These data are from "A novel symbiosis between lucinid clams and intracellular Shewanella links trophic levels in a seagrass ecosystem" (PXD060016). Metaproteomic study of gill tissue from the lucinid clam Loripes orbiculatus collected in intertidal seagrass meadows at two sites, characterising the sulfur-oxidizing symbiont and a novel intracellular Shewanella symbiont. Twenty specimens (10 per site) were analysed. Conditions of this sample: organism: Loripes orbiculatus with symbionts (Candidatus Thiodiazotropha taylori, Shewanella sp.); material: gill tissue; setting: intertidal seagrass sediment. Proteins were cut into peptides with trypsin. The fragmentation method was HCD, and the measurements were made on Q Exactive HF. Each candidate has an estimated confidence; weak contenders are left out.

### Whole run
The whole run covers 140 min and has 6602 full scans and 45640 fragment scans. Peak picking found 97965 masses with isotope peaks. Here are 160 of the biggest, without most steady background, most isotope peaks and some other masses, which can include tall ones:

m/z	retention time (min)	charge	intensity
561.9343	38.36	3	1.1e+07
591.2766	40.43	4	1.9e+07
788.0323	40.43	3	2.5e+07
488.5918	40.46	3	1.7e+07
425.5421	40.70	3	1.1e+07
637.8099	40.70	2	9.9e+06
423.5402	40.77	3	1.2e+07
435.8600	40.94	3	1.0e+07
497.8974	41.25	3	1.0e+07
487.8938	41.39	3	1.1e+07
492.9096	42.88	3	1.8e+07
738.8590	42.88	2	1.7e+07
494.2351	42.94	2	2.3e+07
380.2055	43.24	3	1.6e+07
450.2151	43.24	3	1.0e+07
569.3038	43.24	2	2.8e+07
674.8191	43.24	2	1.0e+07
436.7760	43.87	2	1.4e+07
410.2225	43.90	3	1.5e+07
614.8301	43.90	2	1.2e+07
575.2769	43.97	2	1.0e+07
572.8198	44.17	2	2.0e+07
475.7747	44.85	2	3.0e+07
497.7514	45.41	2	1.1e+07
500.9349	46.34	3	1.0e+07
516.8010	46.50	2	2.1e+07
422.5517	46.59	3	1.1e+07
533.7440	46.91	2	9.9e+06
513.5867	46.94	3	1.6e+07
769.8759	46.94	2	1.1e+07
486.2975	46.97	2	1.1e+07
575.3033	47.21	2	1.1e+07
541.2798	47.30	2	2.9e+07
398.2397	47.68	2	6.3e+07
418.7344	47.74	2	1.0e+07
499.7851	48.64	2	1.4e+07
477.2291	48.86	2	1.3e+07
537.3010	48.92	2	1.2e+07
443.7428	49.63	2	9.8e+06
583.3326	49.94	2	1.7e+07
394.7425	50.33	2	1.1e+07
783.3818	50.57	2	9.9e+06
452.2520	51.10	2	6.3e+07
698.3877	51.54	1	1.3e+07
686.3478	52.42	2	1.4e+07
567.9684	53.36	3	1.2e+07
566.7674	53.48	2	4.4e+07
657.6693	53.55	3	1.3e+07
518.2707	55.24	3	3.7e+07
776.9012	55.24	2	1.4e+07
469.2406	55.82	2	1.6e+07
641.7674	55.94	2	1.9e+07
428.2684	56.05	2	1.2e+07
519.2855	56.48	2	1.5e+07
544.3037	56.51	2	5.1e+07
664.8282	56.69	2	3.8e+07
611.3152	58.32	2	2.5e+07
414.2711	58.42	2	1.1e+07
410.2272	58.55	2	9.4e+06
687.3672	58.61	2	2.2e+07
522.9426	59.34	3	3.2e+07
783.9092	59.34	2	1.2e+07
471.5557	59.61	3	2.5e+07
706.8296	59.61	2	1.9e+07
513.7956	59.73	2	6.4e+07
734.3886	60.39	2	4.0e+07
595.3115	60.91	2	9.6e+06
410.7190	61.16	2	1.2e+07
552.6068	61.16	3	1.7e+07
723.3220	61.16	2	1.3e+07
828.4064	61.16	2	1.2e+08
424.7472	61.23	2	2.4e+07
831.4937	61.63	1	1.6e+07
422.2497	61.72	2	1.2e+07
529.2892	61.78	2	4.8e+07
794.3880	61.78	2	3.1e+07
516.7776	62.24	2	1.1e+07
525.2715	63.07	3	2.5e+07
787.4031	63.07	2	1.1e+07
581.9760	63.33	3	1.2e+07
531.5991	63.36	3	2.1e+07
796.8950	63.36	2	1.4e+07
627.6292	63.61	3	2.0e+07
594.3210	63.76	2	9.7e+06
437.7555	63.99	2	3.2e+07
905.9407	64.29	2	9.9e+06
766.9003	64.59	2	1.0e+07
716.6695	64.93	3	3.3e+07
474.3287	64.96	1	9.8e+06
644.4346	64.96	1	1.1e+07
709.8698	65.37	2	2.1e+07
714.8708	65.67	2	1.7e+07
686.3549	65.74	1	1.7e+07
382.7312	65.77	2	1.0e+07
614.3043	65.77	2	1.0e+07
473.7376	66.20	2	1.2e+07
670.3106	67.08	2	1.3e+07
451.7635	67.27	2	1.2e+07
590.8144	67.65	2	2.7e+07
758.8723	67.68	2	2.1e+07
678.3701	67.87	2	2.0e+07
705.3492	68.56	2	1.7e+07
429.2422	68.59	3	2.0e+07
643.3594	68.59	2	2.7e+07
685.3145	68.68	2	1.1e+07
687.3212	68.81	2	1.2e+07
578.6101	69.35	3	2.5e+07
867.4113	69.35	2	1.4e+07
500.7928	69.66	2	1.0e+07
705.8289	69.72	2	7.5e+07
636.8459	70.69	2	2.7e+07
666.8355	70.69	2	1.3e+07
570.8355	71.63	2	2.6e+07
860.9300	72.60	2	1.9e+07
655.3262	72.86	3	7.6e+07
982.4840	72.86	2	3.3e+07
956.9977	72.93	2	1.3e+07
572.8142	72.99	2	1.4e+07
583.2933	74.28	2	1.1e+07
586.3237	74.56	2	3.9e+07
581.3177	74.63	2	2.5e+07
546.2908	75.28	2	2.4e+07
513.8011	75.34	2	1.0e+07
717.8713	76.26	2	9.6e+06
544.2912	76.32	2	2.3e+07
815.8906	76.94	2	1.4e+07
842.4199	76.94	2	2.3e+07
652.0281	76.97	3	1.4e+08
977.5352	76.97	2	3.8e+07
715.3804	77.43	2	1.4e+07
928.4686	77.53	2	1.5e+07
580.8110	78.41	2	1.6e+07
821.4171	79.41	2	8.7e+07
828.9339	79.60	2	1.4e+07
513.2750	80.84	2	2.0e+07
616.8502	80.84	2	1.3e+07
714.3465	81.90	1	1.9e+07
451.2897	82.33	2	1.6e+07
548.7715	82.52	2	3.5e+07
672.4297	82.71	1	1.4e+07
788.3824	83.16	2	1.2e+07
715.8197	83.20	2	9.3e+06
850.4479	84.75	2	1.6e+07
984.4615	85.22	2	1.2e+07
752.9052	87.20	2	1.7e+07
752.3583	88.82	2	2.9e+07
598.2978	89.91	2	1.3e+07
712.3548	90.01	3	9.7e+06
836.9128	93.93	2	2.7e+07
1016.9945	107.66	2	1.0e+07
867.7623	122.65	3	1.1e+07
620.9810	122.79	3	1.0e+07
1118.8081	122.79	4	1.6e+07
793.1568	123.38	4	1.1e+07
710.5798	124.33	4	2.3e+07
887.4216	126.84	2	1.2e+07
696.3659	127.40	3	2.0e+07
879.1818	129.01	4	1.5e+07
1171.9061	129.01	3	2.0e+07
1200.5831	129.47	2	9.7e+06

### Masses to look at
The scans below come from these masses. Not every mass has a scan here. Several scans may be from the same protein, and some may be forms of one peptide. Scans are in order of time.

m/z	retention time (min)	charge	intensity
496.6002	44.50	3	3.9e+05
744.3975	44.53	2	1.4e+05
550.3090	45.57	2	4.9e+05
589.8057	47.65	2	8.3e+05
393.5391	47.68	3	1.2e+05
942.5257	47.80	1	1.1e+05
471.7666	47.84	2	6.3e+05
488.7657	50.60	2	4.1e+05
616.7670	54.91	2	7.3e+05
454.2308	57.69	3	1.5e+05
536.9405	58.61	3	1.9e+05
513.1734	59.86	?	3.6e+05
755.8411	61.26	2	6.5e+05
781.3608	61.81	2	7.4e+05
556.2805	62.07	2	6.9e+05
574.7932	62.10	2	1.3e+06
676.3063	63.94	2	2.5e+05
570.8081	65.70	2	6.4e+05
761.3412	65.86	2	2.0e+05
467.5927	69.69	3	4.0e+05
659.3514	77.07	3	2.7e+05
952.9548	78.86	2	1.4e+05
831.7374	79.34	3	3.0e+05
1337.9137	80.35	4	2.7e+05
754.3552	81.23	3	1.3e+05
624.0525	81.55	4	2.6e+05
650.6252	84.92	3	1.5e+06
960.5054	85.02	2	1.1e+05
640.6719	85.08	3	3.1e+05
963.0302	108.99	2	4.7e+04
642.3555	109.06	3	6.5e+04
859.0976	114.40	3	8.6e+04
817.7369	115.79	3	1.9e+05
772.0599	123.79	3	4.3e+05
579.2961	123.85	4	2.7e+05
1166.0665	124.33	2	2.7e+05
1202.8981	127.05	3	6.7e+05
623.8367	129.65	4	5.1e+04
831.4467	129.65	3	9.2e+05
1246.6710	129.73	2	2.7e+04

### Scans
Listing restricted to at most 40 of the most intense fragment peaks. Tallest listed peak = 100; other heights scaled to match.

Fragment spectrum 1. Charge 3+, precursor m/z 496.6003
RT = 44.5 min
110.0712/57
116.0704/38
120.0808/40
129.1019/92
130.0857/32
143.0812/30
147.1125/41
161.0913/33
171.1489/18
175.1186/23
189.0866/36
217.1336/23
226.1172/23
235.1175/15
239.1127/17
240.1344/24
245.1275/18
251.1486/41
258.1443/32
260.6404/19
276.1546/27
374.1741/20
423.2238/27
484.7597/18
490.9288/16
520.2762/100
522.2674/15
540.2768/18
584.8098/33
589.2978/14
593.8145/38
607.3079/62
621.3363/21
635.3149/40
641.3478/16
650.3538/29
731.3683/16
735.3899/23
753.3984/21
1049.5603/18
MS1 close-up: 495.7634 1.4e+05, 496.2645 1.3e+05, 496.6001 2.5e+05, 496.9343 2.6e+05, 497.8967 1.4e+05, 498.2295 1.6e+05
Candidate: STLHTVNKSPFEK - confident
Assigned peaks: y4 at 520.2762 | y1-H2O at 129.1019 | y5 at 607.3079 | immonium H at 110.0712 | internal-LH at 251.1486 | y1 at 147.1125 | immonium F at 120.0808 | y10^2 at 593.8145 | b2 at 189.0866 | a2 at 161.0913 | y10-H2O^2 at 584.8098 | y1-NH3 at 130.0857 | y2-H2O at 258.1443 | y11^2 at 650.3538 | y3 at 423.2238 | y2 at 276.1546 | internal-PF-CO at 217.1336 | b6-H2O at 621.3363 | y4^2 at 260.6404 | b9^2 at 484.7597 | internal-PF at 245.1275 | y9 at 1049.5603 | b5 at 540.2768 | internal-HT at 239.1127 | prec-NH3^3 at 490.9288 | y11-H2O^2 at 641.3478 | b5-H2O at 522.2674 | y5-H2O at 589.2978

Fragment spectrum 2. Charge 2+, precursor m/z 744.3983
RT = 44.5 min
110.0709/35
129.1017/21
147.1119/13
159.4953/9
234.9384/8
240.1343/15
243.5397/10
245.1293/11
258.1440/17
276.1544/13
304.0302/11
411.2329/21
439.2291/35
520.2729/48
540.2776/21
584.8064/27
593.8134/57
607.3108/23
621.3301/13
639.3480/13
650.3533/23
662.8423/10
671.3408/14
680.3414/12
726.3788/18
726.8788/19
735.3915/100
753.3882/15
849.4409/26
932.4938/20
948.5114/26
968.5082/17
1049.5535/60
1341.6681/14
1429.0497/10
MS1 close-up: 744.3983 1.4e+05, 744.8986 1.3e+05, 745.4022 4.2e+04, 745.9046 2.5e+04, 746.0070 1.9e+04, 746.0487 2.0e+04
The same neutral mass as scan 1, at another charge and at about the same time. The peaks in common include scan 1's b5, y1, y2, y4, y5, y9, y10^2 and y11^2.
Candidate: STLHTVNKSPFEK - confident
Assigned peaks: y6 at 735.3915 | y9 at 1049.5535 | y10^2 at 593.8134 | y4 at 520.2729 | immonium H at 110.0709 | b4 at 439.2291 | y10-H2O^2 at 584.8064 | y8 at 948.5114 | y7 at 849.4409 | y5 at 607.3108 | y11^2 at 650.3533 | a4 at 411.2329 | b5 at 540.2776 | y1-H2O at 129.1017 | y2-H2O at 258.1440 | b9 at 968.5082 | b7 at 753.3882 | b12^2 at 671.3408 | b12 at 1341.6681 | y2 at 276.1544 | b6-H2O at 621.3301 | y1 at 147.1119 | b6 at 639.3480 | internal-PF at 245.1293

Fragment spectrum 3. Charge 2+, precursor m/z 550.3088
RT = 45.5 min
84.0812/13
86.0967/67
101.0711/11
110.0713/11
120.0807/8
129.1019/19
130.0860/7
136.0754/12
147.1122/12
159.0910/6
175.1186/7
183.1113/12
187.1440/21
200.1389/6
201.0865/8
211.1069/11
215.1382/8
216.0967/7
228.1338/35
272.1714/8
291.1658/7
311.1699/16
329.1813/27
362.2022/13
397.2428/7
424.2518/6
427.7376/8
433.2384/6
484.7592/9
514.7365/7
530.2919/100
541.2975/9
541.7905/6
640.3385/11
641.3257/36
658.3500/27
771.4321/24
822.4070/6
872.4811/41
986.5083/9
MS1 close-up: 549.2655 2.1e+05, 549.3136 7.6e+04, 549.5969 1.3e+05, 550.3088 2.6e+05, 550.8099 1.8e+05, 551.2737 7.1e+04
Candidate: LNTLQPAAGSK - confident
Assigned peaks: y6 at 530.2919 | immonium L/I at 86.0967 | y9 at 872.4811 | y7-NH3 at 641.3257 | b2 at 228.1338 | y7 at 658.3500 | b3 at 329.1813 | y8 at 771.4321 | internal-TL-CO at 187.1440 | y1-H2O at 129.1019 | b3-H2O at 311.1699 | y4 at 362.2022 | immonium K-NH3 at 84.0812 | y1 at 147.1122 | y7-H2O at 640.3385 | b2-NH3 at 211.1069 | immonium Q at 101.0711 | prec-H2O^2 at 541.2975 | y10-H2O^2 at 484.7592 | y9-H2O^2 at 427.7376 | internal-TL at 215.1382 | y3 at 291.1658 | internal-NT at 216.0967 | y1-NH3 at 130.0860 | a2 at 200.1389 | y5 at 433.2384 | prec-NH3^2 at 541.7905 | b4-H2O at 424.2518

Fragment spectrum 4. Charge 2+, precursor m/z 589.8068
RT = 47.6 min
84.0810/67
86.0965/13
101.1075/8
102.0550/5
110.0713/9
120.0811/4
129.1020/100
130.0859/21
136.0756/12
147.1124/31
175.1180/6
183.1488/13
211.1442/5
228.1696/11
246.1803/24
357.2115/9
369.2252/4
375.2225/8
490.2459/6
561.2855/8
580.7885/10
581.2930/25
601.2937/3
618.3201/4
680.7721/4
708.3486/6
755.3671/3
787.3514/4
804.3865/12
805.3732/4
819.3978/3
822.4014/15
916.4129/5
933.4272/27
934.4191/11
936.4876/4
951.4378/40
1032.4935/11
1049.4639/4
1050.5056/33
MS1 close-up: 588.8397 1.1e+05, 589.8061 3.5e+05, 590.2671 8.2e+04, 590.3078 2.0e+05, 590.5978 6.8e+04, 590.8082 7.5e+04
Candidate: KVENFADEVK - confident
Assigned peaks: y1-H2O at 129.1020 | immonium K-NH3 at 84.0810 | y8 at 951.4378 | y9 at 1050.5056 | y1 at 147.1124 | b8 at 933.4272 | prec-NH3^2 at 581.2930 | y2 at 246.1803 | y1-NH3 at 130.0859 | y7 at 822.4014 | b7 at 804.3865 | y8-NH3 at 934.4191 | b9 at 1032.4935 | b2 at 228.1696 | b3 at 357.2115 | y3 at 375.2225 | y5 at 561.2855 | a1 at 101.1075 | y4 at 490.2459 | y6 at 708.3486 | immonium E at 102.0550 | b2-NH3 at 211.1442 | b7-NH3 at 787.3514 | y7-NH3 at 805.3732 | immonium F at 120.0811 | b5 at 618.3201 | b5-NH3 at 601.2937

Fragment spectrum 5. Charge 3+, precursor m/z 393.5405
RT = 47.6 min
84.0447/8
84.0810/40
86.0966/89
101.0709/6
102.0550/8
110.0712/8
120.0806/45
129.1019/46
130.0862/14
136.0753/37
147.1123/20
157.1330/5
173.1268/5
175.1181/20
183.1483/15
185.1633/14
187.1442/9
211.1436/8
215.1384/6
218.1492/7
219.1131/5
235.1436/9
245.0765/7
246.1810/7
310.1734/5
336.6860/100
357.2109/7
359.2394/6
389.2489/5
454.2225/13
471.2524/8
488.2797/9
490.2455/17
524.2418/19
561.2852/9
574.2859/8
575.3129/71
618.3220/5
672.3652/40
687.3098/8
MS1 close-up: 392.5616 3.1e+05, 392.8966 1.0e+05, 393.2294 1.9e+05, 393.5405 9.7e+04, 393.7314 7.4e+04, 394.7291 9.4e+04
The same neutral mass as scan 4, at another charge and at about the same time. Shared peaks include that scan's b3, b5, y1, y2, y4 and y5.
Candidate: KVENFADEVK - confident
Assigned peaks: y1-H2O at 129.1019 | immonium F at 120.0806 | immonium K-NH3 at 84.0810 | y1 at 147.1123 | y4 at 490.2455 | y1-NH3 at 130.0862 | b4-NH3 at 454.2225 | y5 at 561.2852 | immonium E at 102.0550 | immonium E-H2O at 84.0447 | b2-NH3 at 211.1436 | b4 at 471.2524 | b3 at 357.2109 | y2 at 246.1810 | b5 at 618.3220

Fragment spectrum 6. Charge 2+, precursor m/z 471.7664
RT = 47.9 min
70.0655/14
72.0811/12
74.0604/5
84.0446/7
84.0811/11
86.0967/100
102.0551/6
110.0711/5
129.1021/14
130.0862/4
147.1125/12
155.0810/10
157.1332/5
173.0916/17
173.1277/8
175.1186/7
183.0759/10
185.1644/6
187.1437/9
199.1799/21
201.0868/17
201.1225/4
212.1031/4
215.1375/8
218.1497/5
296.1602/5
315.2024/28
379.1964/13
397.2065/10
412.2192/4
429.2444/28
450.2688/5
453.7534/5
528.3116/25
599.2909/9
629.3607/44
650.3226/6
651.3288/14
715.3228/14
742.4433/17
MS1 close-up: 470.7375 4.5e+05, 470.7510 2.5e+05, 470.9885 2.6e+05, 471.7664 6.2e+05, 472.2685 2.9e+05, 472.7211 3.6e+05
Candidate: EALTVNPAK - confident
Assigned peaks: immonium L/I at 86.0967 | y6 at 629.3607 | y4 at 429.2444 | y3 at 315.2024 | y5 at 528.3116 | a2 at 173.0916 | y7 at 742.4433 | b2 at 201.0868 | y1-H2O at 129.1021 | immonium P at 70.0655 | y1 at 147.1125 | immonium V at 72.0811 | immonium K-NH3 at 84.0811 | b2-H2O at 183.0759 | b4-H2O at 397.2065 | internal-LT-CO at 187.1437 | internal-LT at 215.1375 | immonium E-H2O at 84.0446 | a1 at 102.0551 | b3-H2O at 296.1602 | immonium T at 74.0604 | y2 at 218.1497 | y2-NH3 at 201.1225 | internal-NP at 212.1031 | y4-NH3 at 412.2192 | y1-NH3 at 130.0862

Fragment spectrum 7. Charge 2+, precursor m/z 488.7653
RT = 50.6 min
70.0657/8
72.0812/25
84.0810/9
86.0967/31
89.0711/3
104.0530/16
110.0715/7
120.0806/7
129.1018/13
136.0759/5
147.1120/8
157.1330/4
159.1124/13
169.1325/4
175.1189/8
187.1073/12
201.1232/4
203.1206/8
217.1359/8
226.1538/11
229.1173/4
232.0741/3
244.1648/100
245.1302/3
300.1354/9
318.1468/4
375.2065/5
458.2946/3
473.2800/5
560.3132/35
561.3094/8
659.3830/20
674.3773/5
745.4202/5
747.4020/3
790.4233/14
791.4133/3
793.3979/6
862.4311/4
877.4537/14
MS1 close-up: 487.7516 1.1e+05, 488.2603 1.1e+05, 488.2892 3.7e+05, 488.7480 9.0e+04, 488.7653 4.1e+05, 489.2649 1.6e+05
Candidate: VSMVSAQVR - confident
Assigned peaks: y5 at 560.3132 | immonium V at 72.0812 | y6 at 659.3830 | immonium M at 104.0530 | y7 at 790.4233 | y8 at 877.4537 | a2 at 159.1124 | b2 at 187.1073 | b3-H2O at 300.1354 | y1 at 175.1189 | y4 at 473.2800 | b3 at 318.1468

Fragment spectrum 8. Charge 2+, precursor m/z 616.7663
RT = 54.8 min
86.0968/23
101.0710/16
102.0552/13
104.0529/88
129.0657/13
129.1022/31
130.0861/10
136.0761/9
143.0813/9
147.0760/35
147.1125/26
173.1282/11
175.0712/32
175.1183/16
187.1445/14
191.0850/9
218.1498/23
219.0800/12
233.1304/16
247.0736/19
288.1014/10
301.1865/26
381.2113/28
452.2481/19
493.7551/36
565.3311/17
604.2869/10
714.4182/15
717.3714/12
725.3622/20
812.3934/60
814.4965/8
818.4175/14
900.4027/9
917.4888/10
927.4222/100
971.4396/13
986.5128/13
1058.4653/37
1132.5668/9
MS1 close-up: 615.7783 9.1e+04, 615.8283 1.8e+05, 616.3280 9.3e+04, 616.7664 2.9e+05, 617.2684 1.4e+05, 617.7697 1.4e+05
Candidate: SSMDSC[+57.0215]LAYAK - confident
Assigned peaks: y8 at 927.4222 | immonium M at 104.0529 | y7 at 812.3934 | y9 at 1058.4653 | a2 at 147.0760 | b2 at 175.0712 | y1-H2O at 129.1022 | y3 at 381.2113 | y1 at 147.1125 | immonium L/I at 86.0968 | y2 at 218.1498 | y6 at 725.3622 | y4 at 452.2481 | internal-MD at 247.0736 | y5 at 565.3311 | internal-SM at 219.0800 | y1-NH3 at 130.0861 | b3-H2O at 288.1014 | internal-SM-CO at 191.0850 | immonium Y at 136.0761

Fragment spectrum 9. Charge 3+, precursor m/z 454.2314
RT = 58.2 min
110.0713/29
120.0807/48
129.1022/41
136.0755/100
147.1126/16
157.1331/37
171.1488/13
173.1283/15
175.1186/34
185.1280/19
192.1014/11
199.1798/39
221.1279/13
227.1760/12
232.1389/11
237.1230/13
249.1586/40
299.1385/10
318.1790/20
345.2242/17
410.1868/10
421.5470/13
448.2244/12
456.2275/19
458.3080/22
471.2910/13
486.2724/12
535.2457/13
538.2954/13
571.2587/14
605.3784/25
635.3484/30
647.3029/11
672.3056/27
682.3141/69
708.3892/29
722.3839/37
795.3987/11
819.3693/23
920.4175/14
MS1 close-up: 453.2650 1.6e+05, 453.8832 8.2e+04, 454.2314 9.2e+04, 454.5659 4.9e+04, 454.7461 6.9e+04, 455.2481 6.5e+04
Candidate: QNM[+15.9949]GATHFIIGR - confident
Assigned peaks: immonium F at 120.0807 | y1 at 175.1186 | immonium H at 110.0713 | y5 at 605.3784 | y4 at 458.3080 | y3 at 345.2242 | y9^2 at 486.2724 | prec-H2O^3 at 448.2244 | y2 at 232.1389

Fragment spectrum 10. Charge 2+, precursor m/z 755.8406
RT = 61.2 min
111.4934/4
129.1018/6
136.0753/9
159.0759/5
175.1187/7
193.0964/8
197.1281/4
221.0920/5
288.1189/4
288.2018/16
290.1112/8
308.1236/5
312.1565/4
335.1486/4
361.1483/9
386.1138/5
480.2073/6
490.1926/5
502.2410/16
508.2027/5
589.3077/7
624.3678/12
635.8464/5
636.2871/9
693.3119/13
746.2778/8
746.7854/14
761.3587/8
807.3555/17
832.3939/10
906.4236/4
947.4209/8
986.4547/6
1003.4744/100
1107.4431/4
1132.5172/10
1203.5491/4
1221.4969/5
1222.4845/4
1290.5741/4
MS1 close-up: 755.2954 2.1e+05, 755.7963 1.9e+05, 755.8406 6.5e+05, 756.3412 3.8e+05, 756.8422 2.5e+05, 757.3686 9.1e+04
Candidate: no reliable match

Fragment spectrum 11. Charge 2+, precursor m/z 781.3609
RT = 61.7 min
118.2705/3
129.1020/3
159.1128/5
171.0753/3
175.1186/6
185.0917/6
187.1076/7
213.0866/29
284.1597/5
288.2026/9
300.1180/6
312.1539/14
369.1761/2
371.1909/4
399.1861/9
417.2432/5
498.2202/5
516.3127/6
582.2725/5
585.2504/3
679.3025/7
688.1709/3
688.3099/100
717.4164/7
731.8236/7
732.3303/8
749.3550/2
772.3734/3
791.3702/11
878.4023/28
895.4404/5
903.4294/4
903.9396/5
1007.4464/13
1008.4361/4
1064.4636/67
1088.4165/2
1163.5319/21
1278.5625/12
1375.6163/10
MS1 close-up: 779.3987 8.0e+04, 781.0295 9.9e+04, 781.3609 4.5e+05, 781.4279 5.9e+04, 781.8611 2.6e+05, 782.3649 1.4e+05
Candidate: VSPDVGESC[+57.0215]DVEIR - confident
Assigned peaks: y12^2 at 688.3099 | y9 at 1064.4636 | internal-PD at 213.0866 | y7 at 878.4023 | y10 at 1163.5319 | internal-PDV at 312.1539 | y8 at 1007.4464 | y11 at 1278.5625 | y6 at 791.3702 | y12 at 1375.6163 | y2 at 288.2026 | b4 at 399.1861 | y13^2+i at 732.3303 | y13^2 at 731.8236 | y12-H2O^2 at 679.3025 | b2 at 187.1076 | y1 at 175.1186 | internal-SP at 185.0917 | internal-SPD at 300.1180 | y4 at 516.3127 | internal-PDVGE at 498.2202 | b3 at 284.1597 | a2 at 159.1128 | y3 at 417.2432 | y10^2 at 582.2725 | a4 at 371.1909 | internal-PDVGES at 585.2504 | internal-PDVG at 369.1761

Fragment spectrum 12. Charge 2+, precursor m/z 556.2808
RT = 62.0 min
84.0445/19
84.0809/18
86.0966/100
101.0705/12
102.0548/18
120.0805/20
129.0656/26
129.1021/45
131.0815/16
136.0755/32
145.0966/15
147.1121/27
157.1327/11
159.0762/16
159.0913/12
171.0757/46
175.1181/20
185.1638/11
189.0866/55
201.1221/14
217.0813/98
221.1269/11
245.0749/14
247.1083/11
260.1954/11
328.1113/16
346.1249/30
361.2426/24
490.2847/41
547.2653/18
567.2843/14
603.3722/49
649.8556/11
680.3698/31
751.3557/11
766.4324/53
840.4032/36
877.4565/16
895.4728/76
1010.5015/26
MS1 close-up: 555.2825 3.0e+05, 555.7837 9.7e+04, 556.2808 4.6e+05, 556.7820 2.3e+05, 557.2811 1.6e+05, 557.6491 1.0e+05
Candidate: TDEYIETLK - confident
Assigned peaks: immonium L/I at 86.0966 | b2 at 217.0813 | y7 at 895.4728 | a2 at 189.0866 | y6 at 766.4324 | y5 at 603.3722 | y1-H2O at 129.1021 | y4 at 490.2847 | immonium Y at 136.0755 | b3 at 346.1249 | y1 at 147.1121 | y8 at 1010.5015 | y3 at 361.2426 | immonium E-H2O at 84.0445 | immonium E at 102.0548 | immonium K-NH3 at 84.0809 | y7-H2O at 877.4565 | b3-H2O at 328.1113 | internal-DE at 245.0749 | y2 at 260.1954

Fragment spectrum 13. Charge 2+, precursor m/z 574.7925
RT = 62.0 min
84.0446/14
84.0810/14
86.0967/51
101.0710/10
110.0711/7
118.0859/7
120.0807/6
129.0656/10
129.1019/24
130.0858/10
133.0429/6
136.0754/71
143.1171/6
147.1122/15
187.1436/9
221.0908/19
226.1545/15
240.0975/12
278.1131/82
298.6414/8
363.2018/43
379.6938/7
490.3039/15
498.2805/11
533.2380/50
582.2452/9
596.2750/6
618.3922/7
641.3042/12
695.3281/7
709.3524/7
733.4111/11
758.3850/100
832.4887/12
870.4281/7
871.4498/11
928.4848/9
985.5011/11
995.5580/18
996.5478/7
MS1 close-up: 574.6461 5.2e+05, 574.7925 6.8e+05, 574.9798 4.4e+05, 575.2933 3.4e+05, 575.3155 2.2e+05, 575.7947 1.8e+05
Candidate: YGGLPKPTGC[+57.0215]V - confident
Assigned peaks: y7 at 758.3850 | b3 at 278.1131 | immonium Y at 136.0754 | immonium L/I at 86.0967 | y5 at 533.2380 | b2 at 221.0908 | internal-PK at 226.1545 | immonium K-NH3 at 84.0810 | internal-PKPTGC[+57.0215] at 641.3042 | b9 at 871.4498 | y10 at 985.5011 | y9 at 928.4848 | y7^2 at 379.6938 | y1 at 118.0859 | immonium C(cam) at 133.0429

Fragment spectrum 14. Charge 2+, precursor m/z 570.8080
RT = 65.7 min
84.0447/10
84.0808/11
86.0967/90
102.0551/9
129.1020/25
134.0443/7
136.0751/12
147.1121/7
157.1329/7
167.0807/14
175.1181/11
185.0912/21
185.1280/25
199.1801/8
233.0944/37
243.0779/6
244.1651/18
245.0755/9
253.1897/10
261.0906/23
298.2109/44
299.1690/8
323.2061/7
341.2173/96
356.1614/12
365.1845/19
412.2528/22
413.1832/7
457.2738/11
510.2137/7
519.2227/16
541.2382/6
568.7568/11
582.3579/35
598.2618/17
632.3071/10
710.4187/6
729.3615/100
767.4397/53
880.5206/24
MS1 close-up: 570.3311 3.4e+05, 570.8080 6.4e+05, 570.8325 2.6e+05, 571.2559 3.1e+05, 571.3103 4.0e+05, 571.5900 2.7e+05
Candidate: EMLGQGIAPPK - confident
Assigned peaks: b7 at 729.3615 | y3 at 341.2173 | immonium L/I at 86.0967 | y8 at 767.4397 | a2 at 233.0944 | y6 at 582.3579 | internal-IA at 185.1280 | y1-H2O at 129.1020 | y9 at 880.5206 | b2 at 261.0906 | y4 at 412.2528 | y2 at 244.1651 | b6-H2O at 598.2618 | b3-H2O at 356.1614 | immonium K-NH3 at 84.0808 | immonium E-H2O at 84.0447 | a1 at 102.0551 | internal-LGQ at 299.1690 | internal-IA-CO at 157.1329 | y1 at 147.1121 | b4-H2O at 413.1832 | y3-H2O at 323.2061 | b2-H2O at 243.0779 | y7 at 710.4187 | b5-H2O at 541.2382

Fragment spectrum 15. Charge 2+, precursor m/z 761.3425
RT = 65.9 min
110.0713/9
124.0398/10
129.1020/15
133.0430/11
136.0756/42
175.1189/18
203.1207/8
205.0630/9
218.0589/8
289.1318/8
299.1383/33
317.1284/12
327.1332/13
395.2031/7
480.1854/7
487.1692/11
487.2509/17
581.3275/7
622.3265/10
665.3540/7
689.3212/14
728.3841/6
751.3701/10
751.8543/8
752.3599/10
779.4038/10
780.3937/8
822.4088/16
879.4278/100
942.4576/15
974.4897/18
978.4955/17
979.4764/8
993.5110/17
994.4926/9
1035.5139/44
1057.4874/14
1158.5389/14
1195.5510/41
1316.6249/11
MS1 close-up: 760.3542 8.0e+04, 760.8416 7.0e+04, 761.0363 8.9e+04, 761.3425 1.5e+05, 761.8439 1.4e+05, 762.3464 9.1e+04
Candidate: GM[+15.9949]GTTDYNYDLVR with an M+1 precursor - confident
Assigned peaks: immonium Y at 136.0756 | y1 at 175.1189 | y7 at 942.4576 | y9 at 1158.5389 | y8 at 1057.4874 | y11 at 1316.6249 | y6 at 779.4038 | b2 at 205.0630 | y5 at 665.3540

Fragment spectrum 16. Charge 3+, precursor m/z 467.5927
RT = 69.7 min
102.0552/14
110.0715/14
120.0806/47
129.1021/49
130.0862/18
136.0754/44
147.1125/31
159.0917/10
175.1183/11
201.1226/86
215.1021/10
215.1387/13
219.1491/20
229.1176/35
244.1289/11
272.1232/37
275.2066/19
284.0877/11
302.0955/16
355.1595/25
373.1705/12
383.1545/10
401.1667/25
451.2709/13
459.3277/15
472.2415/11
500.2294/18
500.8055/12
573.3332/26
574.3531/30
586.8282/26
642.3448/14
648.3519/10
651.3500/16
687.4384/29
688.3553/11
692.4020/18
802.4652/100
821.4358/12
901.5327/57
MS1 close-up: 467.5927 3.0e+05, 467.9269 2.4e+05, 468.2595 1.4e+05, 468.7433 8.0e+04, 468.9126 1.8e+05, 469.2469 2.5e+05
Candidate: VEGDVVDLDALKK - confident
Assigned peaks: y7 at 802.4652 | a2 at 201.1226 | y8 at 901.5327 | y1-H2O at 129.1021 | internal-GDV at 272.1232 | b2 at 229.1176 | y1 at 147.1125 | y5 at 574.3531 | y6 at 687.4384 | y11^2 at 586.8282 | b4 at 401.1667 | y2 at 275.2066 | b5 at 500.2294 | y1-NH3 at 130.0862 | y12^2 at 651.3500 | internal-EGD at 302.0955 | y4 at 459.3277 | y12-H2O^2 at 642.3448 | immonium E at 102.0552 | y8^2 at 451.2709 | y9^2 at 500.8055 | a4 at 373.1705 | internal-EGD-H2O at 284.0877 | a5 at 472.2415 | b4-H2O at 383.1545 | internal-DV at 215.1021

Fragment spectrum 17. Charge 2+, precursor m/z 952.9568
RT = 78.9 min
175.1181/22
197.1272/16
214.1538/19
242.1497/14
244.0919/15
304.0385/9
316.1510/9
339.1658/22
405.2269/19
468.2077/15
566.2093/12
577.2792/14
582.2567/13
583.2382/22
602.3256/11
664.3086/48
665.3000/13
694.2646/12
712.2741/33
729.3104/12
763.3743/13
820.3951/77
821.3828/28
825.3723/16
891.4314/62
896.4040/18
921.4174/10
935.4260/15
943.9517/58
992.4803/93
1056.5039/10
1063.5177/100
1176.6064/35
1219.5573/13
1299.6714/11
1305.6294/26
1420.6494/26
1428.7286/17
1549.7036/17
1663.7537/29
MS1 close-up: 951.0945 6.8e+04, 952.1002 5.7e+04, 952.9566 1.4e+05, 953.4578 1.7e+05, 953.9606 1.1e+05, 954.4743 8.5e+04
Candidate: QLNEDELATAGVSGDMVR - confident
Assigned peaks: y11 at 1063.5177 | y10 at 992.4803 | y8 at 820.3951 | y9 at 891.4314 | prec-H2O^2 at 943.9517 | y6 at 664.3086 | y12 at 1176.6064 | b6-NH3 at 712.2741 | y16 at 1663.7537 | y13 at 1305.6294 | b3-NH3 at 339.1658 | b5-NH3 at 583.2382 | y1 at 175.1181 | a2 at 214.1538 | y3 at 405.2269 | b8-NH3 at 896.4040 | y15 at 1549.7036 | b4-NH3 at 468.2077 | internal-NE at 244.0919 | y5 at 577.2792 | b2 at 242.1497 | y7 at 763.3743 | b5-H2O at 582.2567 | b6 at 729.3104

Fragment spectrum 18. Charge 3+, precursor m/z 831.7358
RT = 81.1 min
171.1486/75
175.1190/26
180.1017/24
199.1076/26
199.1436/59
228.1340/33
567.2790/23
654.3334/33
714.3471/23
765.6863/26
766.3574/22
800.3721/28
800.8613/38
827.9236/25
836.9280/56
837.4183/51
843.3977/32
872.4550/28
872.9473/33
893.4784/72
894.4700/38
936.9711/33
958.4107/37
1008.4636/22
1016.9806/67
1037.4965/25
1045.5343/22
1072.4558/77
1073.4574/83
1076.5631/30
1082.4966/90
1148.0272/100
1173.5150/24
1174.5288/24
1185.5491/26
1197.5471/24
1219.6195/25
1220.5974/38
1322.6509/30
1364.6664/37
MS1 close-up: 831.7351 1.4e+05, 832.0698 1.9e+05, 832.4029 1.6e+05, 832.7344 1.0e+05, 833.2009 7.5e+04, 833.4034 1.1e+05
Candidate: VVMMC[+57.0215]EAPDHSKEDFVLLSGTK - fairly confident
Assigned peaks: y20^2 at 1148.0272 | y19^2 at 1082.4966 | a2 at 171.1486 | y18^2 at 1016.9806 | b2 at 199.1436 | y15^2 at 836.9280 | y17^2 at 936.9711 | y16^2 at 872.4550 | y20^3 at 765.6863 | y15-H2O^2 at 827.9236 | y21^2 at 1197.5471 | y18-NH3^2 at 1008.4636

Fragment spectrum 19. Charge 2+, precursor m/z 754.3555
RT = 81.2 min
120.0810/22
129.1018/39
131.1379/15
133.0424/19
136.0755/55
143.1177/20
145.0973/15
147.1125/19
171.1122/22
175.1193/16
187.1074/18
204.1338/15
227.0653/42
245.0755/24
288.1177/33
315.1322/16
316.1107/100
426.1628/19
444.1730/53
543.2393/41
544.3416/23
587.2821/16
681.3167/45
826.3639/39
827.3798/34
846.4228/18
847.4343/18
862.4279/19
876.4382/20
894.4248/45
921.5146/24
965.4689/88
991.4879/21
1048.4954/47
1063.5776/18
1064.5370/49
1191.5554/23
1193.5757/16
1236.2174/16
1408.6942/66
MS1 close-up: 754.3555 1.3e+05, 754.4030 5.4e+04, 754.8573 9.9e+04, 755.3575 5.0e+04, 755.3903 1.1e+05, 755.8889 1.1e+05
Candidate: no peptide assigned

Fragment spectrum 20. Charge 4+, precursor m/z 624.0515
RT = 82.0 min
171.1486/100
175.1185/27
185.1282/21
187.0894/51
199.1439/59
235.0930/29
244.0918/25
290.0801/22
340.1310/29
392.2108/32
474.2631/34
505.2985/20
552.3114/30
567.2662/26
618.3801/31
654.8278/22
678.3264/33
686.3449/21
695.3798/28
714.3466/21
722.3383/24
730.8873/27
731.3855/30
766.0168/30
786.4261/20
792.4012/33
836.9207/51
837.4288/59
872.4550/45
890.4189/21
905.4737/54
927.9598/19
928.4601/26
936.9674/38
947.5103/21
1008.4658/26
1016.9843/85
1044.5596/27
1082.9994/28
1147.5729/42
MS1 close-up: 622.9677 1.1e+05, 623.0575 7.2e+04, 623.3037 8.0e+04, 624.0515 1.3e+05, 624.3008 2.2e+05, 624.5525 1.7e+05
Same neutral mass as scan 18, at another charge. The peaks in common include that scan's b2, y15^2, y16^2, y17^2 and y18^2.
Candidate: VVMMC[+57.0215]EAPDHSKEDFVLLSGTK - fairly confident
Assigned peaks: a2 at 171.1486 | y18^2 at 1016.9843 | b2 at 199.1439 | y15^2+i at 837.4288 | y15^2 at 836.9207 | y16^2 at 872.4550 | y17^2 at 936.9674 | y18^3 at 678.3264 | y4 at 392.2108 | y6 at 618.3801 | y13^2+i at 731.3855 | y13^2 at 730.8873 | y17-NH3^2 at 928.4601 | y18-NH3^2 at 1008.4658 | internal-C[+57.0215]E at 290.0801 | y5 at 505.2985 | y17-H2O^2 at 927.9598

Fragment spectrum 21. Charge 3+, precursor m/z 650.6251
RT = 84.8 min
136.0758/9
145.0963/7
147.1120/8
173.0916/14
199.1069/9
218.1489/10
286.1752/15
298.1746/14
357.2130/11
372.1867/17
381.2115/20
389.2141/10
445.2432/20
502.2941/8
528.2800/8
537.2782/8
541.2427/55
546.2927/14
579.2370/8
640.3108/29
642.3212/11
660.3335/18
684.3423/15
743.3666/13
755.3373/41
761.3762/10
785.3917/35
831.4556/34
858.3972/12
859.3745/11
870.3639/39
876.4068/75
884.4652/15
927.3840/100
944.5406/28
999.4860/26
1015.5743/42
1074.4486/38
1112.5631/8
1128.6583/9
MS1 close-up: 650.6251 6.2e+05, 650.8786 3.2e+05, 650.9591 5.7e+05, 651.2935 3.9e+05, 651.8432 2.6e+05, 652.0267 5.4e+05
Candidate: unknown
Seems to contain ions of: TAIAIDTIINQK (2+), giving y1 at 147.1120 | b2 at 173.0916 | b3 at 286.1752 | b4 at 357.2130 | y3 at 389.2141 | y7 at 831.4556 | y8 at 944.5406 | y9 at 1015.5743 | y10 at 1128.6583

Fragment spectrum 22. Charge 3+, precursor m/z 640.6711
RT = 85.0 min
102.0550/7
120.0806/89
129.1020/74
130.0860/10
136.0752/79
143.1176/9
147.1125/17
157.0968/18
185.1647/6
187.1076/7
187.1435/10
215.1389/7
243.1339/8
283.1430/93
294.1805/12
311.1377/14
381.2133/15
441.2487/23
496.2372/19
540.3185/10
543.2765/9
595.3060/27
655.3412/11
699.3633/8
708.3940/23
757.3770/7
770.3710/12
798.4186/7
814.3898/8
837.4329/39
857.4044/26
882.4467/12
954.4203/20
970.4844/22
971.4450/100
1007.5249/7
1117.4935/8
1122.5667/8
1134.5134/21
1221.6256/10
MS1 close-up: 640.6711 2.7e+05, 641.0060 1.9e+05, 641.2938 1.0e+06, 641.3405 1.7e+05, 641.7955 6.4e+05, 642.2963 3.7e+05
Candidate: GVAEDKVVDGIEIVDYAK - confident
Assigned peaks: immonium Y at 136.0752 | a2 at 129.1020 | y7 at 837.4329 | y5 at 595.3060 | y6 at 708.3940 | b10 at 970.4844 | y4 at 496.2372 | b2 at 157.0968 | y1 at 147.1125 | y3 at 381.2133 | y16^2 at 882.4467 | y11 at 1221.6256 | y1-NH3 at 130.0860 | b7 at 699.3633 | internal-IE at 243.1339 | y10 at 1122.5667 | internal-IE-CO at 215.1389 | immonium E at 102.0550 | y9 at 1007.5249

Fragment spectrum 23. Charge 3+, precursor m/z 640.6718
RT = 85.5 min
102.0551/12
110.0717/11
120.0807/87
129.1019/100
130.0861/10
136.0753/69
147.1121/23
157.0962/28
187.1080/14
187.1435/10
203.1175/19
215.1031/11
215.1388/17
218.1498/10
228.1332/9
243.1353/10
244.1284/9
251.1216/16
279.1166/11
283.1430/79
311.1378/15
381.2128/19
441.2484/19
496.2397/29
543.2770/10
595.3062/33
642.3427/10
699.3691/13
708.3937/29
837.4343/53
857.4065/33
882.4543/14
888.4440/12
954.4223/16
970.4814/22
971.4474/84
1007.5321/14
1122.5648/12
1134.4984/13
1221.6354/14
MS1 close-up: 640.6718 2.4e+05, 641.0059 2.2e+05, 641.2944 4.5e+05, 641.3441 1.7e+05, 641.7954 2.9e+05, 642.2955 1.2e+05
Same precursor as scan 22. Recurring here: scan 22's y4, y5, y6, y7, y9, y10, y11 and y16^2.
Candidate: GVAEDKVVDGIEIVDYAK - confident
Assigned peaks: a2 at 129.1019 | immonium Y at 136.0753 | y7 at 837.4343 | y5 at 595.3062 | y6 at 708.3937 | y4 at 496.2397 | b2 at 157.0962 | y1 at 147.1121 | b10 at 970.4814 | y3 at 381.2128 | internal-IE-CO at 215.1388 | y11 at 1221.6354 | internal-VD-CO at 187.1080 | y9 at 1007.5321 | y16^2 at 882.4543 | b7 at 699.3691 | y10 at 1122.5648 | immonium E at 102.0551 | internal-VD at 215.1031 | y2 at 218.1498 | y1-NH3 at 130.0861 | internal-IE at 243.1353 | b3 at 228.1332 | internal-DK at 244.1284

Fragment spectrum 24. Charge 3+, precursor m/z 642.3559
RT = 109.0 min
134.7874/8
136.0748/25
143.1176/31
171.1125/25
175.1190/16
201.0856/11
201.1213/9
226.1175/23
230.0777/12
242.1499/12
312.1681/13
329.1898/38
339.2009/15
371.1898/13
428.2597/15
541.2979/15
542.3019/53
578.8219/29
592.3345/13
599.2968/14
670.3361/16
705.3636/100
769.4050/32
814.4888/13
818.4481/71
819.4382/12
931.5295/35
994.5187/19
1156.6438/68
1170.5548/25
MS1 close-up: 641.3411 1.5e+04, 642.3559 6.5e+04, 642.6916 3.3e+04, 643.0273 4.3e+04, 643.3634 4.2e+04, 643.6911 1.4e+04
Candidate: AVAEAVDIPQILYNVPGR - confident
Assigned peaks: y6 at 705.3636 | y7 at 818.4481 | y10 at 1156.6438 | y5 at 542.3019 | y3 at 329.1898 | y8 at 931.5295 | b8 at 769.4050 | a2 at 143.1176 | y10^2 at 578.8219 | immonium Y at 136.0748 | b2 at 171.1125 | internal-PQ at 226.1175 | b10 at 994.5187 | y1 at 175.1190 | b6 at 541.2979 | y4 at 428.2597 | internal-IPQ at 339.2009 | y3-NH3 at 312.1681 | b4 at 371.1898 | b3 at 242.1499 | internal-AE at 201.0856

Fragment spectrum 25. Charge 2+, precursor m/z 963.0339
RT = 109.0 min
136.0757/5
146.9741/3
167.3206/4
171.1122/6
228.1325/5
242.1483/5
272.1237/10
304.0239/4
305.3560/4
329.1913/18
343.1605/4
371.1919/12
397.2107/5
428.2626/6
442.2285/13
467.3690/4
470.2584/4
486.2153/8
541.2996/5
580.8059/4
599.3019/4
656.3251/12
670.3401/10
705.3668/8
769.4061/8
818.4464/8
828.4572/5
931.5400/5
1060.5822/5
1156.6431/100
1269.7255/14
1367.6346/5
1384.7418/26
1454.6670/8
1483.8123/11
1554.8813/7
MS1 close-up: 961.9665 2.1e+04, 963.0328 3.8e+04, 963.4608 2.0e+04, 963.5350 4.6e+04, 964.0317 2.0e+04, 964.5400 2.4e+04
Same neutral mass as scan 24, in a different charge state and at about the same time. The peaks in common include that scan's b6, b8, y3, y4, y6, y7, y8 and y10.
Candidate: AVAEAVDIPQILYNVPGR - confident
Assigned peaks: y10 at 1156.6431 | y12 at 1384.7418 | y3 at 329.1913 | y11 at 1269.7255 | b5 at 442.2285 | b7 at 656.3251 | b4 at 371.1919 | y13 at 1483.8123 | internal-AEA at 272.1237 | y6 at 705.3668 | y7 at 818.4464 | b8 at 769.4061 | y14 at 1554.8813 | y4 at 428.2626 | b2 at 171.1122 | y8 at 931.5400 | b6 at 541.2996 | b3 at 242.1483 | immonium Y at 136.0757

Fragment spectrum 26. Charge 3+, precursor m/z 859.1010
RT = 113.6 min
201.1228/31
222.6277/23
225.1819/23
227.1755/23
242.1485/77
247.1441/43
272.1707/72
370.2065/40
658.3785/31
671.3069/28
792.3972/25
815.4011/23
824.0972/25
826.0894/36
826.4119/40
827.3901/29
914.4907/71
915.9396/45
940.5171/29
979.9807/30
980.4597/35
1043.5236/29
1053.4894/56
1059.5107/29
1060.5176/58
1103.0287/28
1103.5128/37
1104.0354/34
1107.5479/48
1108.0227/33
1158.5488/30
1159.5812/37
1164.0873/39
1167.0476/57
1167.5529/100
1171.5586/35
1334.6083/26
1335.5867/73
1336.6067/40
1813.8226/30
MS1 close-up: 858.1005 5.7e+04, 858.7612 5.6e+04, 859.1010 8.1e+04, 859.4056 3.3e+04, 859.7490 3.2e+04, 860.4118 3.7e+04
Candidate: IQQVFQWTTTEEYKELNFNR with an M+1 precursor - fairly confident
Assigned peaks: y18^2+i at 1167.5529 | b2 at 242.1485 | y18^2 at 1167.0476 | y16^2 at 1053.4894 | y14^2 at 915.9396 | b3 at 370.2065 | y18-NH3^2 at 1158.5488 | y14-NH3 at 1813.8226 | y15^2 at 979.9807 | y17^2 at 1103.0287 | y6 at 792.3972

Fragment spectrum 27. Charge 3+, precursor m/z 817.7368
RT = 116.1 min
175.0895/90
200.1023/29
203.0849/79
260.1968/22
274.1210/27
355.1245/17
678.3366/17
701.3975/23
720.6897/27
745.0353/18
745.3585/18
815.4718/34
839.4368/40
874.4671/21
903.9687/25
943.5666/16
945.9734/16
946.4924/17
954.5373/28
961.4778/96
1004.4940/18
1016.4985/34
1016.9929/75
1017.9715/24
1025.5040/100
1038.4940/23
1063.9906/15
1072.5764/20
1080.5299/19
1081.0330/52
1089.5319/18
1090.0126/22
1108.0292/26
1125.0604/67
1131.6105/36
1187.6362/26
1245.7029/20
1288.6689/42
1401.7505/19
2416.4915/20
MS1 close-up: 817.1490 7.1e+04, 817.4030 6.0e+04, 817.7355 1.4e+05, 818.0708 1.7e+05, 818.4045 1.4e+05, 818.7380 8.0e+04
Candidate: AMAQQDEFELTDEKWQQILK - confident
Assigned peaks: y16^2 at 1025.5040 | y15^2 at 961.4778 | a2 at 175.0895 | b2 at 203.0849 | y16-NH3^2 at 1016.9929 | y18^2 at 1125.0604 | y17-NH3^2 at 1081.0330 | y10 at 1288.6689 | y13^2 at 839.4368 | y6 at 815.4718 | y16-H2O^2 at 1016.4985 | internal-AQ at 200.1023 | b3 at 274.1210 | y9 at 1187.6362 | y14^2 at 903.9687 | y11^2 at 701.3975 | y2 at 260.1968 | y11 at 1401.7505 | y17-H2O^2 at 1080.5299 | y17^2 at 1089.5319 | y7 at 943.5666

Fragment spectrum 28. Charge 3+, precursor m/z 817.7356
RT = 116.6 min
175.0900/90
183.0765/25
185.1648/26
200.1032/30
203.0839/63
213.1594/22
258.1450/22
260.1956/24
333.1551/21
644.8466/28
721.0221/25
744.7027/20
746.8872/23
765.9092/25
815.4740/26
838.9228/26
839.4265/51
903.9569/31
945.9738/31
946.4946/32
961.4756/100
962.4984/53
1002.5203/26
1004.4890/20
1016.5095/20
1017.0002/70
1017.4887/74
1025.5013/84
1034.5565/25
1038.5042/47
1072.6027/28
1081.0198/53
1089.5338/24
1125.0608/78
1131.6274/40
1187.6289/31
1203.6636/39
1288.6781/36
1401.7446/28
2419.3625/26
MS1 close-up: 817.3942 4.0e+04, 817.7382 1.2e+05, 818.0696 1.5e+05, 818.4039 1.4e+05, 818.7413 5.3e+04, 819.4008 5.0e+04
The same precursor as scan 27 and at about the same time. Shared peaks include that scan's y6, y9, y10, y14^2, y15^2, y16^2, y17^2 and y18^2.
Candidate: AMAQQDEFELTDEKWQQILK - confident
Assigned peaks: y15^2 at 961.4756 | a2 at 175.0900 | y16^2 at 1025.5013 | y18^2 at 1125.0608 | y16-NH3^2 at 1017.0002 | b2 at 203.0839 | y17-NH3^2 at 1081.0198 | y10 at 1288.6781 | y14^2 at 903.9569 | y9 at 1187.6289 | internal-AQ at 200.1032 | y10^2 at 644.8466 | y8 at 1072.6027 | y6 at 815.4740 | y12^2 at 765.9092 | y17^2 at 1089.5338 | y2 at 260.1956 | internal-EK at 258.1450 | y16-H2O^2 at 1016.5095

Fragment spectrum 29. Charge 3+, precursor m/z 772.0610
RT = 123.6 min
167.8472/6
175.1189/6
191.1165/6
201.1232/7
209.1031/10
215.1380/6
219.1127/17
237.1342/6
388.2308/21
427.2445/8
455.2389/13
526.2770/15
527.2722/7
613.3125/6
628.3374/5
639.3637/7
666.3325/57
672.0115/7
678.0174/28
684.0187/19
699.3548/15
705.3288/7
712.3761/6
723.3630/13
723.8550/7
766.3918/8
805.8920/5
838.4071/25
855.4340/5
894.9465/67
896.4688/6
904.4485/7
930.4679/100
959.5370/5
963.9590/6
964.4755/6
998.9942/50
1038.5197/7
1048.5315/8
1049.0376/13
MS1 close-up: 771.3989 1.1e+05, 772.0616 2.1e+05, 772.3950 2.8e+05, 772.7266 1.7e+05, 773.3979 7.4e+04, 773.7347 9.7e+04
Candidate: FAVHALTENIREEVAMDNVR - confident
Assigned peaks: y16^2 at 930.4679 | y15^2 at 894.9465 | y11^2 at 666.3325 | y17^2 at 998.9942 | y14^2 at 838.4071 | y3 at 388.2308 | b2 at 219.1127 | y18^3 at 699.3548 | b5 at 526.2770 | y12^2 at 723.3630 | y18^2+i at 1049.0376 | b4 at 455.2389 | internal-HA at 209.1031 | a4 at 427.2445 | y18^2 at 1048.5315 | prec-NH3^3 at 766.3918 | y6 at 705.3288 | b6 at 639.3637 | internal-LT at 215.1380 | internal-VH at 237.1342 | y1 at 175.1189 | b17^2 at 963.9590 | a2 at 191.1165

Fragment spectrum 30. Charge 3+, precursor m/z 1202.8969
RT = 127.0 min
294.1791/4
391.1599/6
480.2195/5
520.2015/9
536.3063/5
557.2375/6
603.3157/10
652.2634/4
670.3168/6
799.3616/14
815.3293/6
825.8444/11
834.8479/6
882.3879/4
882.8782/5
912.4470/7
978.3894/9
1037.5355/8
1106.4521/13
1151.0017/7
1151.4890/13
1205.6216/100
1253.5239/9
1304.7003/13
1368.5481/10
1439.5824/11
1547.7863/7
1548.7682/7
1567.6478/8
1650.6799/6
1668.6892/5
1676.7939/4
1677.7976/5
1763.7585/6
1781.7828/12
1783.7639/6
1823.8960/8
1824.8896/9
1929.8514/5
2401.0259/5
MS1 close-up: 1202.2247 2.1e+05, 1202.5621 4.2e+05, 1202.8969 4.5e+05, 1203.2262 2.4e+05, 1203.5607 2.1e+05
Candidate: DHAGVGDYYGAFDAQTIFENEVPAGAMEIEIFK with an M+2 precursor - leaning or DHAGVGDYYGAFDAQTIFEN[+0.9840]EVPAGAMEIEIFK with an M+1 precursor - doubtful
Deamidation and a 13C precursor both add about 1 Da.
Assigned peaks under the best match: y11 at 1205.6216 | b11 at 1106.4521 | y12 at 1304.7003 | b17 at 1781.7828 | b16-H2O^2 at 825.8444 | b14 at 1439.5824 | y11^2 at 603.3157 | b13 at 1368.5481 | b9 at 978.3894 | y16+i at 1824.8896 | internal-FENE at 520.2015 | b12 at 1253.5239 | b15 at 1567.6478 | y9 at 1037.5355 | y16 at 1823.8960 | y16^2 at 912.4470 | b21^2 at 1151.0017 | y14 at 1547.7863 | b8 at 815.3293 | internal-PAGAME at 557.2375 | b16^2 at 834.8479 | b17-H2O at 1763.7585 | b16-H2O at 1650.6799 | internal-FEN at 391.1599 | b16 at 1668.6892 | y15+i at 1677.7976 | b17-NH3^2 at 882.8782 | y4 at 536.3063 | b5 at 480.2195 | y2 at 294.1791 | b7 at 652.2634 | y15 at 1676.7939 | b17-H2O^2 at 882.3879

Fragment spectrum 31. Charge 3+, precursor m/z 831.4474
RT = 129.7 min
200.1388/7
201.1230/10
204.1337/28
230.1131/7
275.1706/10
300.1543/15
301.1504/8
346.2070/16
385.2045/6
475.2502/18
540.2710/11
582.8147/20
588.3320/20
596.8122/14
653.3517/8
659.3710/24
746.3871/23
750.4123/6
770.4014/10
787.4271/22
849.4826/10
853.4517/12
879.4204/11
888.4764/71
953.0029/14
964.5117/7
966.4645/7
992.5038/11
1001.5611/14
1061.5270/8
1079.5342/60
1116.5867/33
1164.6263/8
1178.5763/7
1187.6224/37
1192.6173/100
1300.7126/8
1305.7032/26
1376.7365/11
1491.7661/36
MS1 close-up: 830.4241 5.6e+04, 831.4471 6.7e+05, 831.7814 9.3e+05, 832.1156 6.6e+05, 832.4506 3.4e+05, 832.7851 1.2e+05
Candidate: LSIGIEHVDDIIADITQALEAAKG - confident
Assigned peaks: b11 at 1192.6173 | y9 at 888.4764 | b10 at 1079.5342 | y12 at 1187.6224 | b14 at 1491.7661 | y11 at 1116.5867 | y2 at 204.1337 | b12 at 1305.7032 | y7 at 659.3710 | b14^2 at 746.3871 | y8 at 787.4271 | y6 at 588.3320 | y5 at 475.2502 | y4 at 346.2070 | internal-GIE at 300.1543 | b11^2 at 596.8122 | y10 at 1001.5611 | b18^2 at 953.0029 | b16^2 at 853.4517 | b13 at 1376.7365 | b10^2 at 540.2710 | y3 at 275.1706 | b2 at 201.1230 | y8-NH3 at 770.4014 | b8 at 849.4826 | a11 at 1164.6263 | b12^2 at 653.3517 | b10-H2O at 1061.5270 | internal-TQA at 301.1504 | y13 at 1300.7126 | internal-TQ at 230.1131 | b9 at 964.5117 | internal-AK at 200.1388 | internal-ALEA at 385.2045 | b7 at 750.4123

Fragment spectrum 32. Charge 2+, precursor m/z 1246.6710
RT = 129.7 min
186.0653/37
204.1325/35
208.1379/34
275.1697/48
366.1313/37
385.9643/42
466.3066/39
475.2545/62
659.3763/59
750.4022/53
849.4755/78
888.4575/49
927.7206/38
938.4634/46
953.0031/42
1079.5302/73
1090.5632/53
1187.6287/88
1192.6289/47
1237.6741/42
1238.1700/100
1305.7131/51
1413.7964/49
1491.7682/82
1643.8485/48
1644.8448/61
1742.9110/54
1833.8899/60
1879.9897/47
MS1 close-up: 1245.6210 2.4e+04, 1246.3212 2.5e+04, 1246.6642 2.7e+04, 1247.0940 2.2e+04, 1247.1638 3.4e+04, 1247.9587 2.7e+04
Same neutral mass as scan 31, in a different charge state and at about the same time. Shared peaks include that scan's b12, b14, b18^2, y2, y3, y5, y7 and y12.
Candidate: LSIGIEHVDDIIADITQALEAAKG - confident
Assigned peaks: prec-NH3^2 at 1238.1700 | y12 at 1187.6287 | b14 at 1491.7682 | b8 at 849.4755 | b10 at 1079.5302 | y5 at 475.2545 | y16+i at 1644.8448 | y7 at 659.3763 | y17 at 1742.9110 | b7 at 750.4022 | b12 at 1305.7131 | y14 at 1413.7964 | y16 at 1643.8485 | y3 at 275.1697 | y18 at 1879.9897 | b11 at 1192.6289 | prec-H2O^2 at 1237.6741 | b18^2 at 953.0031 | b5-H2O at 466.3066 | y2 at 204.1325

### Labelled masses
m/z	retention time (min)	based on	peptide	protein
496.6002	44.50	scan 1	STLHTVNKSPFEK	tusB
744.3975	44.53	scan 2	STLHTVNKSPFEK	tusB
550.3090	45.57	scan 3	LNTLQPAAGSK	rplO
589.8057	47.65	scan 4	KVENFADEVK	-
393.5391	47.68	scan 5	KVENFADEVK	-
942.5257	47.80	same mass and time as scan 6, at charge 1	EALTVNPAK	nifK
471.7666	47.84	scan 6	EALTVNPAK	nifK
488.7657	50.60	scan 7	VSMVSAQVR	rplO
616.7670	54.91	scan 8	SSMDSC[+57.0215]LAYAK	tusB
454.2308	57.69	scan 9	QNM[+15.9949]GATHFIIGR	sat
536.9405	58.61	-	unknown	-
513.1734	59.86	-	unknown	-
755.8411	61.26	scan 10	unknown	-
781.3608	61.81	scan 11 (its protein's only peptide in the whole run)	VSPDVGESC[+57.0215]DVEIR	gcvT (rests on one peptide)
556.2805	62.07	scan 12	TDEYIETLK	nifK
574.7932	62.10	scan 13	YGGLPKPTGC[+57.0215]V	Sulfurtransferase (A0A9E4U275)
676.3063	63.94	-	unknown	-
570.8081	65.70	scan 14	EMLGQGIAPPK	sat
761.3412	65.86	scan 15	GM[+15.9949]GTTDYNYDLVR with an M+1 precursor	nifK
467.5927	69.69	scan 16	VEGDVVDLDALKK	rplO
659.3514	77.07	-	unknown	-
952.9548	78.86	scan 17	QLNEDELATAGVSGDMVR	PLP-dependent transferase (A0A9E4N8I7)
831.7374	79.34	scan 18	VVMMC[+57.0215]EAPDHSKEDFVLLSGTK	sat
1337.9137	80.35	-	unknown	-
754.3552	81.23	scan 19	unknown	-
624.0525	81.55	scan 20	VVMMC[+57.0215]EAPDHSKEDFVLLSGTK	sat
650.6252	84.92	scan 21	unknown	-
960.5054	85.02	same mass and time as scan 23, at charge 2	GVAEDKVVDGIEIVDYAK	tusB
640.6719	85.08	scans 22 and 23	GVAEDKVVDGIEIVDYAK	tusB
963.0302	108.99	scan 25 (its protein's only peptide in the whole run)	AVAEAVDIPQILYNVPGR	dapA (rests on one peptide)
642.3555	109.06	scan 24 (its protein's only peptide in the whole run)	AVAEAVDIPQILYNVPGR	dapA (rests on one peptide)
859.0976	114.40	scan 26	IQQVFQWTTTEEYKELNFNR with an M+1 precursor	nifK
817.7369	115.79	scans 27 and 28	AMAQQDEFELTDEKWQQILK	Sulfurtransferase (A0A9E4U275)
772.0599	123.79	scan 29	FAVHALTENIREEVAMDNVR	-
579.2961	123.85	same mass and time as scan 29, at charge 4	FAVHALTENIREEVAMDNVR	-
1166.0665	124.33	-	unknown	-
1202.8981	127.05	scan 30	DHAGVGDYYGAFDAQTIFENEVPAGAMEIEIFK with an M+2 precursor (uncertain)	sat
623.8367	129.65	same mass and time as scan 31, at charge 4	LSIGIEHVDDIIADITQALEAAKG	PLP-dependent transferase (A0A9E4N8I7)
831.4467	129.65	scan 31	LSIGIEHVDDIIADITQALEAAKG	PLP-dependent transferase (A0A9E4N8I7)
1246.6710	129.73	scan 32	LSIGIEHVDDIIADITQALEAAKG	PLP-dependent transferase (A0A9E4N8I7)

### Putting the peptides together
- Scans 1, 2, 8, 22 and 23: 3 peptides of Sulfurtransferase complex subunit TusB (tusB, A0A9E4N822, Candidatus Thiodiazotropha). These scans cover residues 2-25 and 69-86 of its 101 residues.
- Scans 3, 7 and 16: 3 peptides of Large ribosomal subunit protein uL15 (rplO, A0A9E4N5J7, Candidatus Thiodiazotropha). These scans cover residues 3-13, 70-78 and 85-97 of its 143 residues.
- Scans 6, 12, 15 and 26: 4 peptides of Nitrogenase molybdenum-iron protein beta chain (nifK, A0A9E4K9T4, Candidatus Thiodiazotropha). These scans cover residues 17-25, 40-68 and 511-523 of its 523 residues.
- Scans 9, 14, 18, 20 and 30: 4 peptides of sulfate adenylyltransferase (sat, A0A9E4KG97, Candidatus Thiodiazotropha). These scans cover residues 199-243, 256-277 and 280-290 of its 309 residues.
- Scans 13, 27 and 28: 2 peptides of Sulfurtransferase (JAZ07_11965, A0A9E4U275, Candidatus Thiodiazotropha). These scans cover residues 27-46 and 89-99 of its 99 residues.
- Scans 17, 31 and 32: 2 peptides of PLP-dependent transferase (JAZ07_24665, A0A9E4N8I7, Candidatus Thiodiazotropha). These scans cover residues 123-164 of its 164 residues.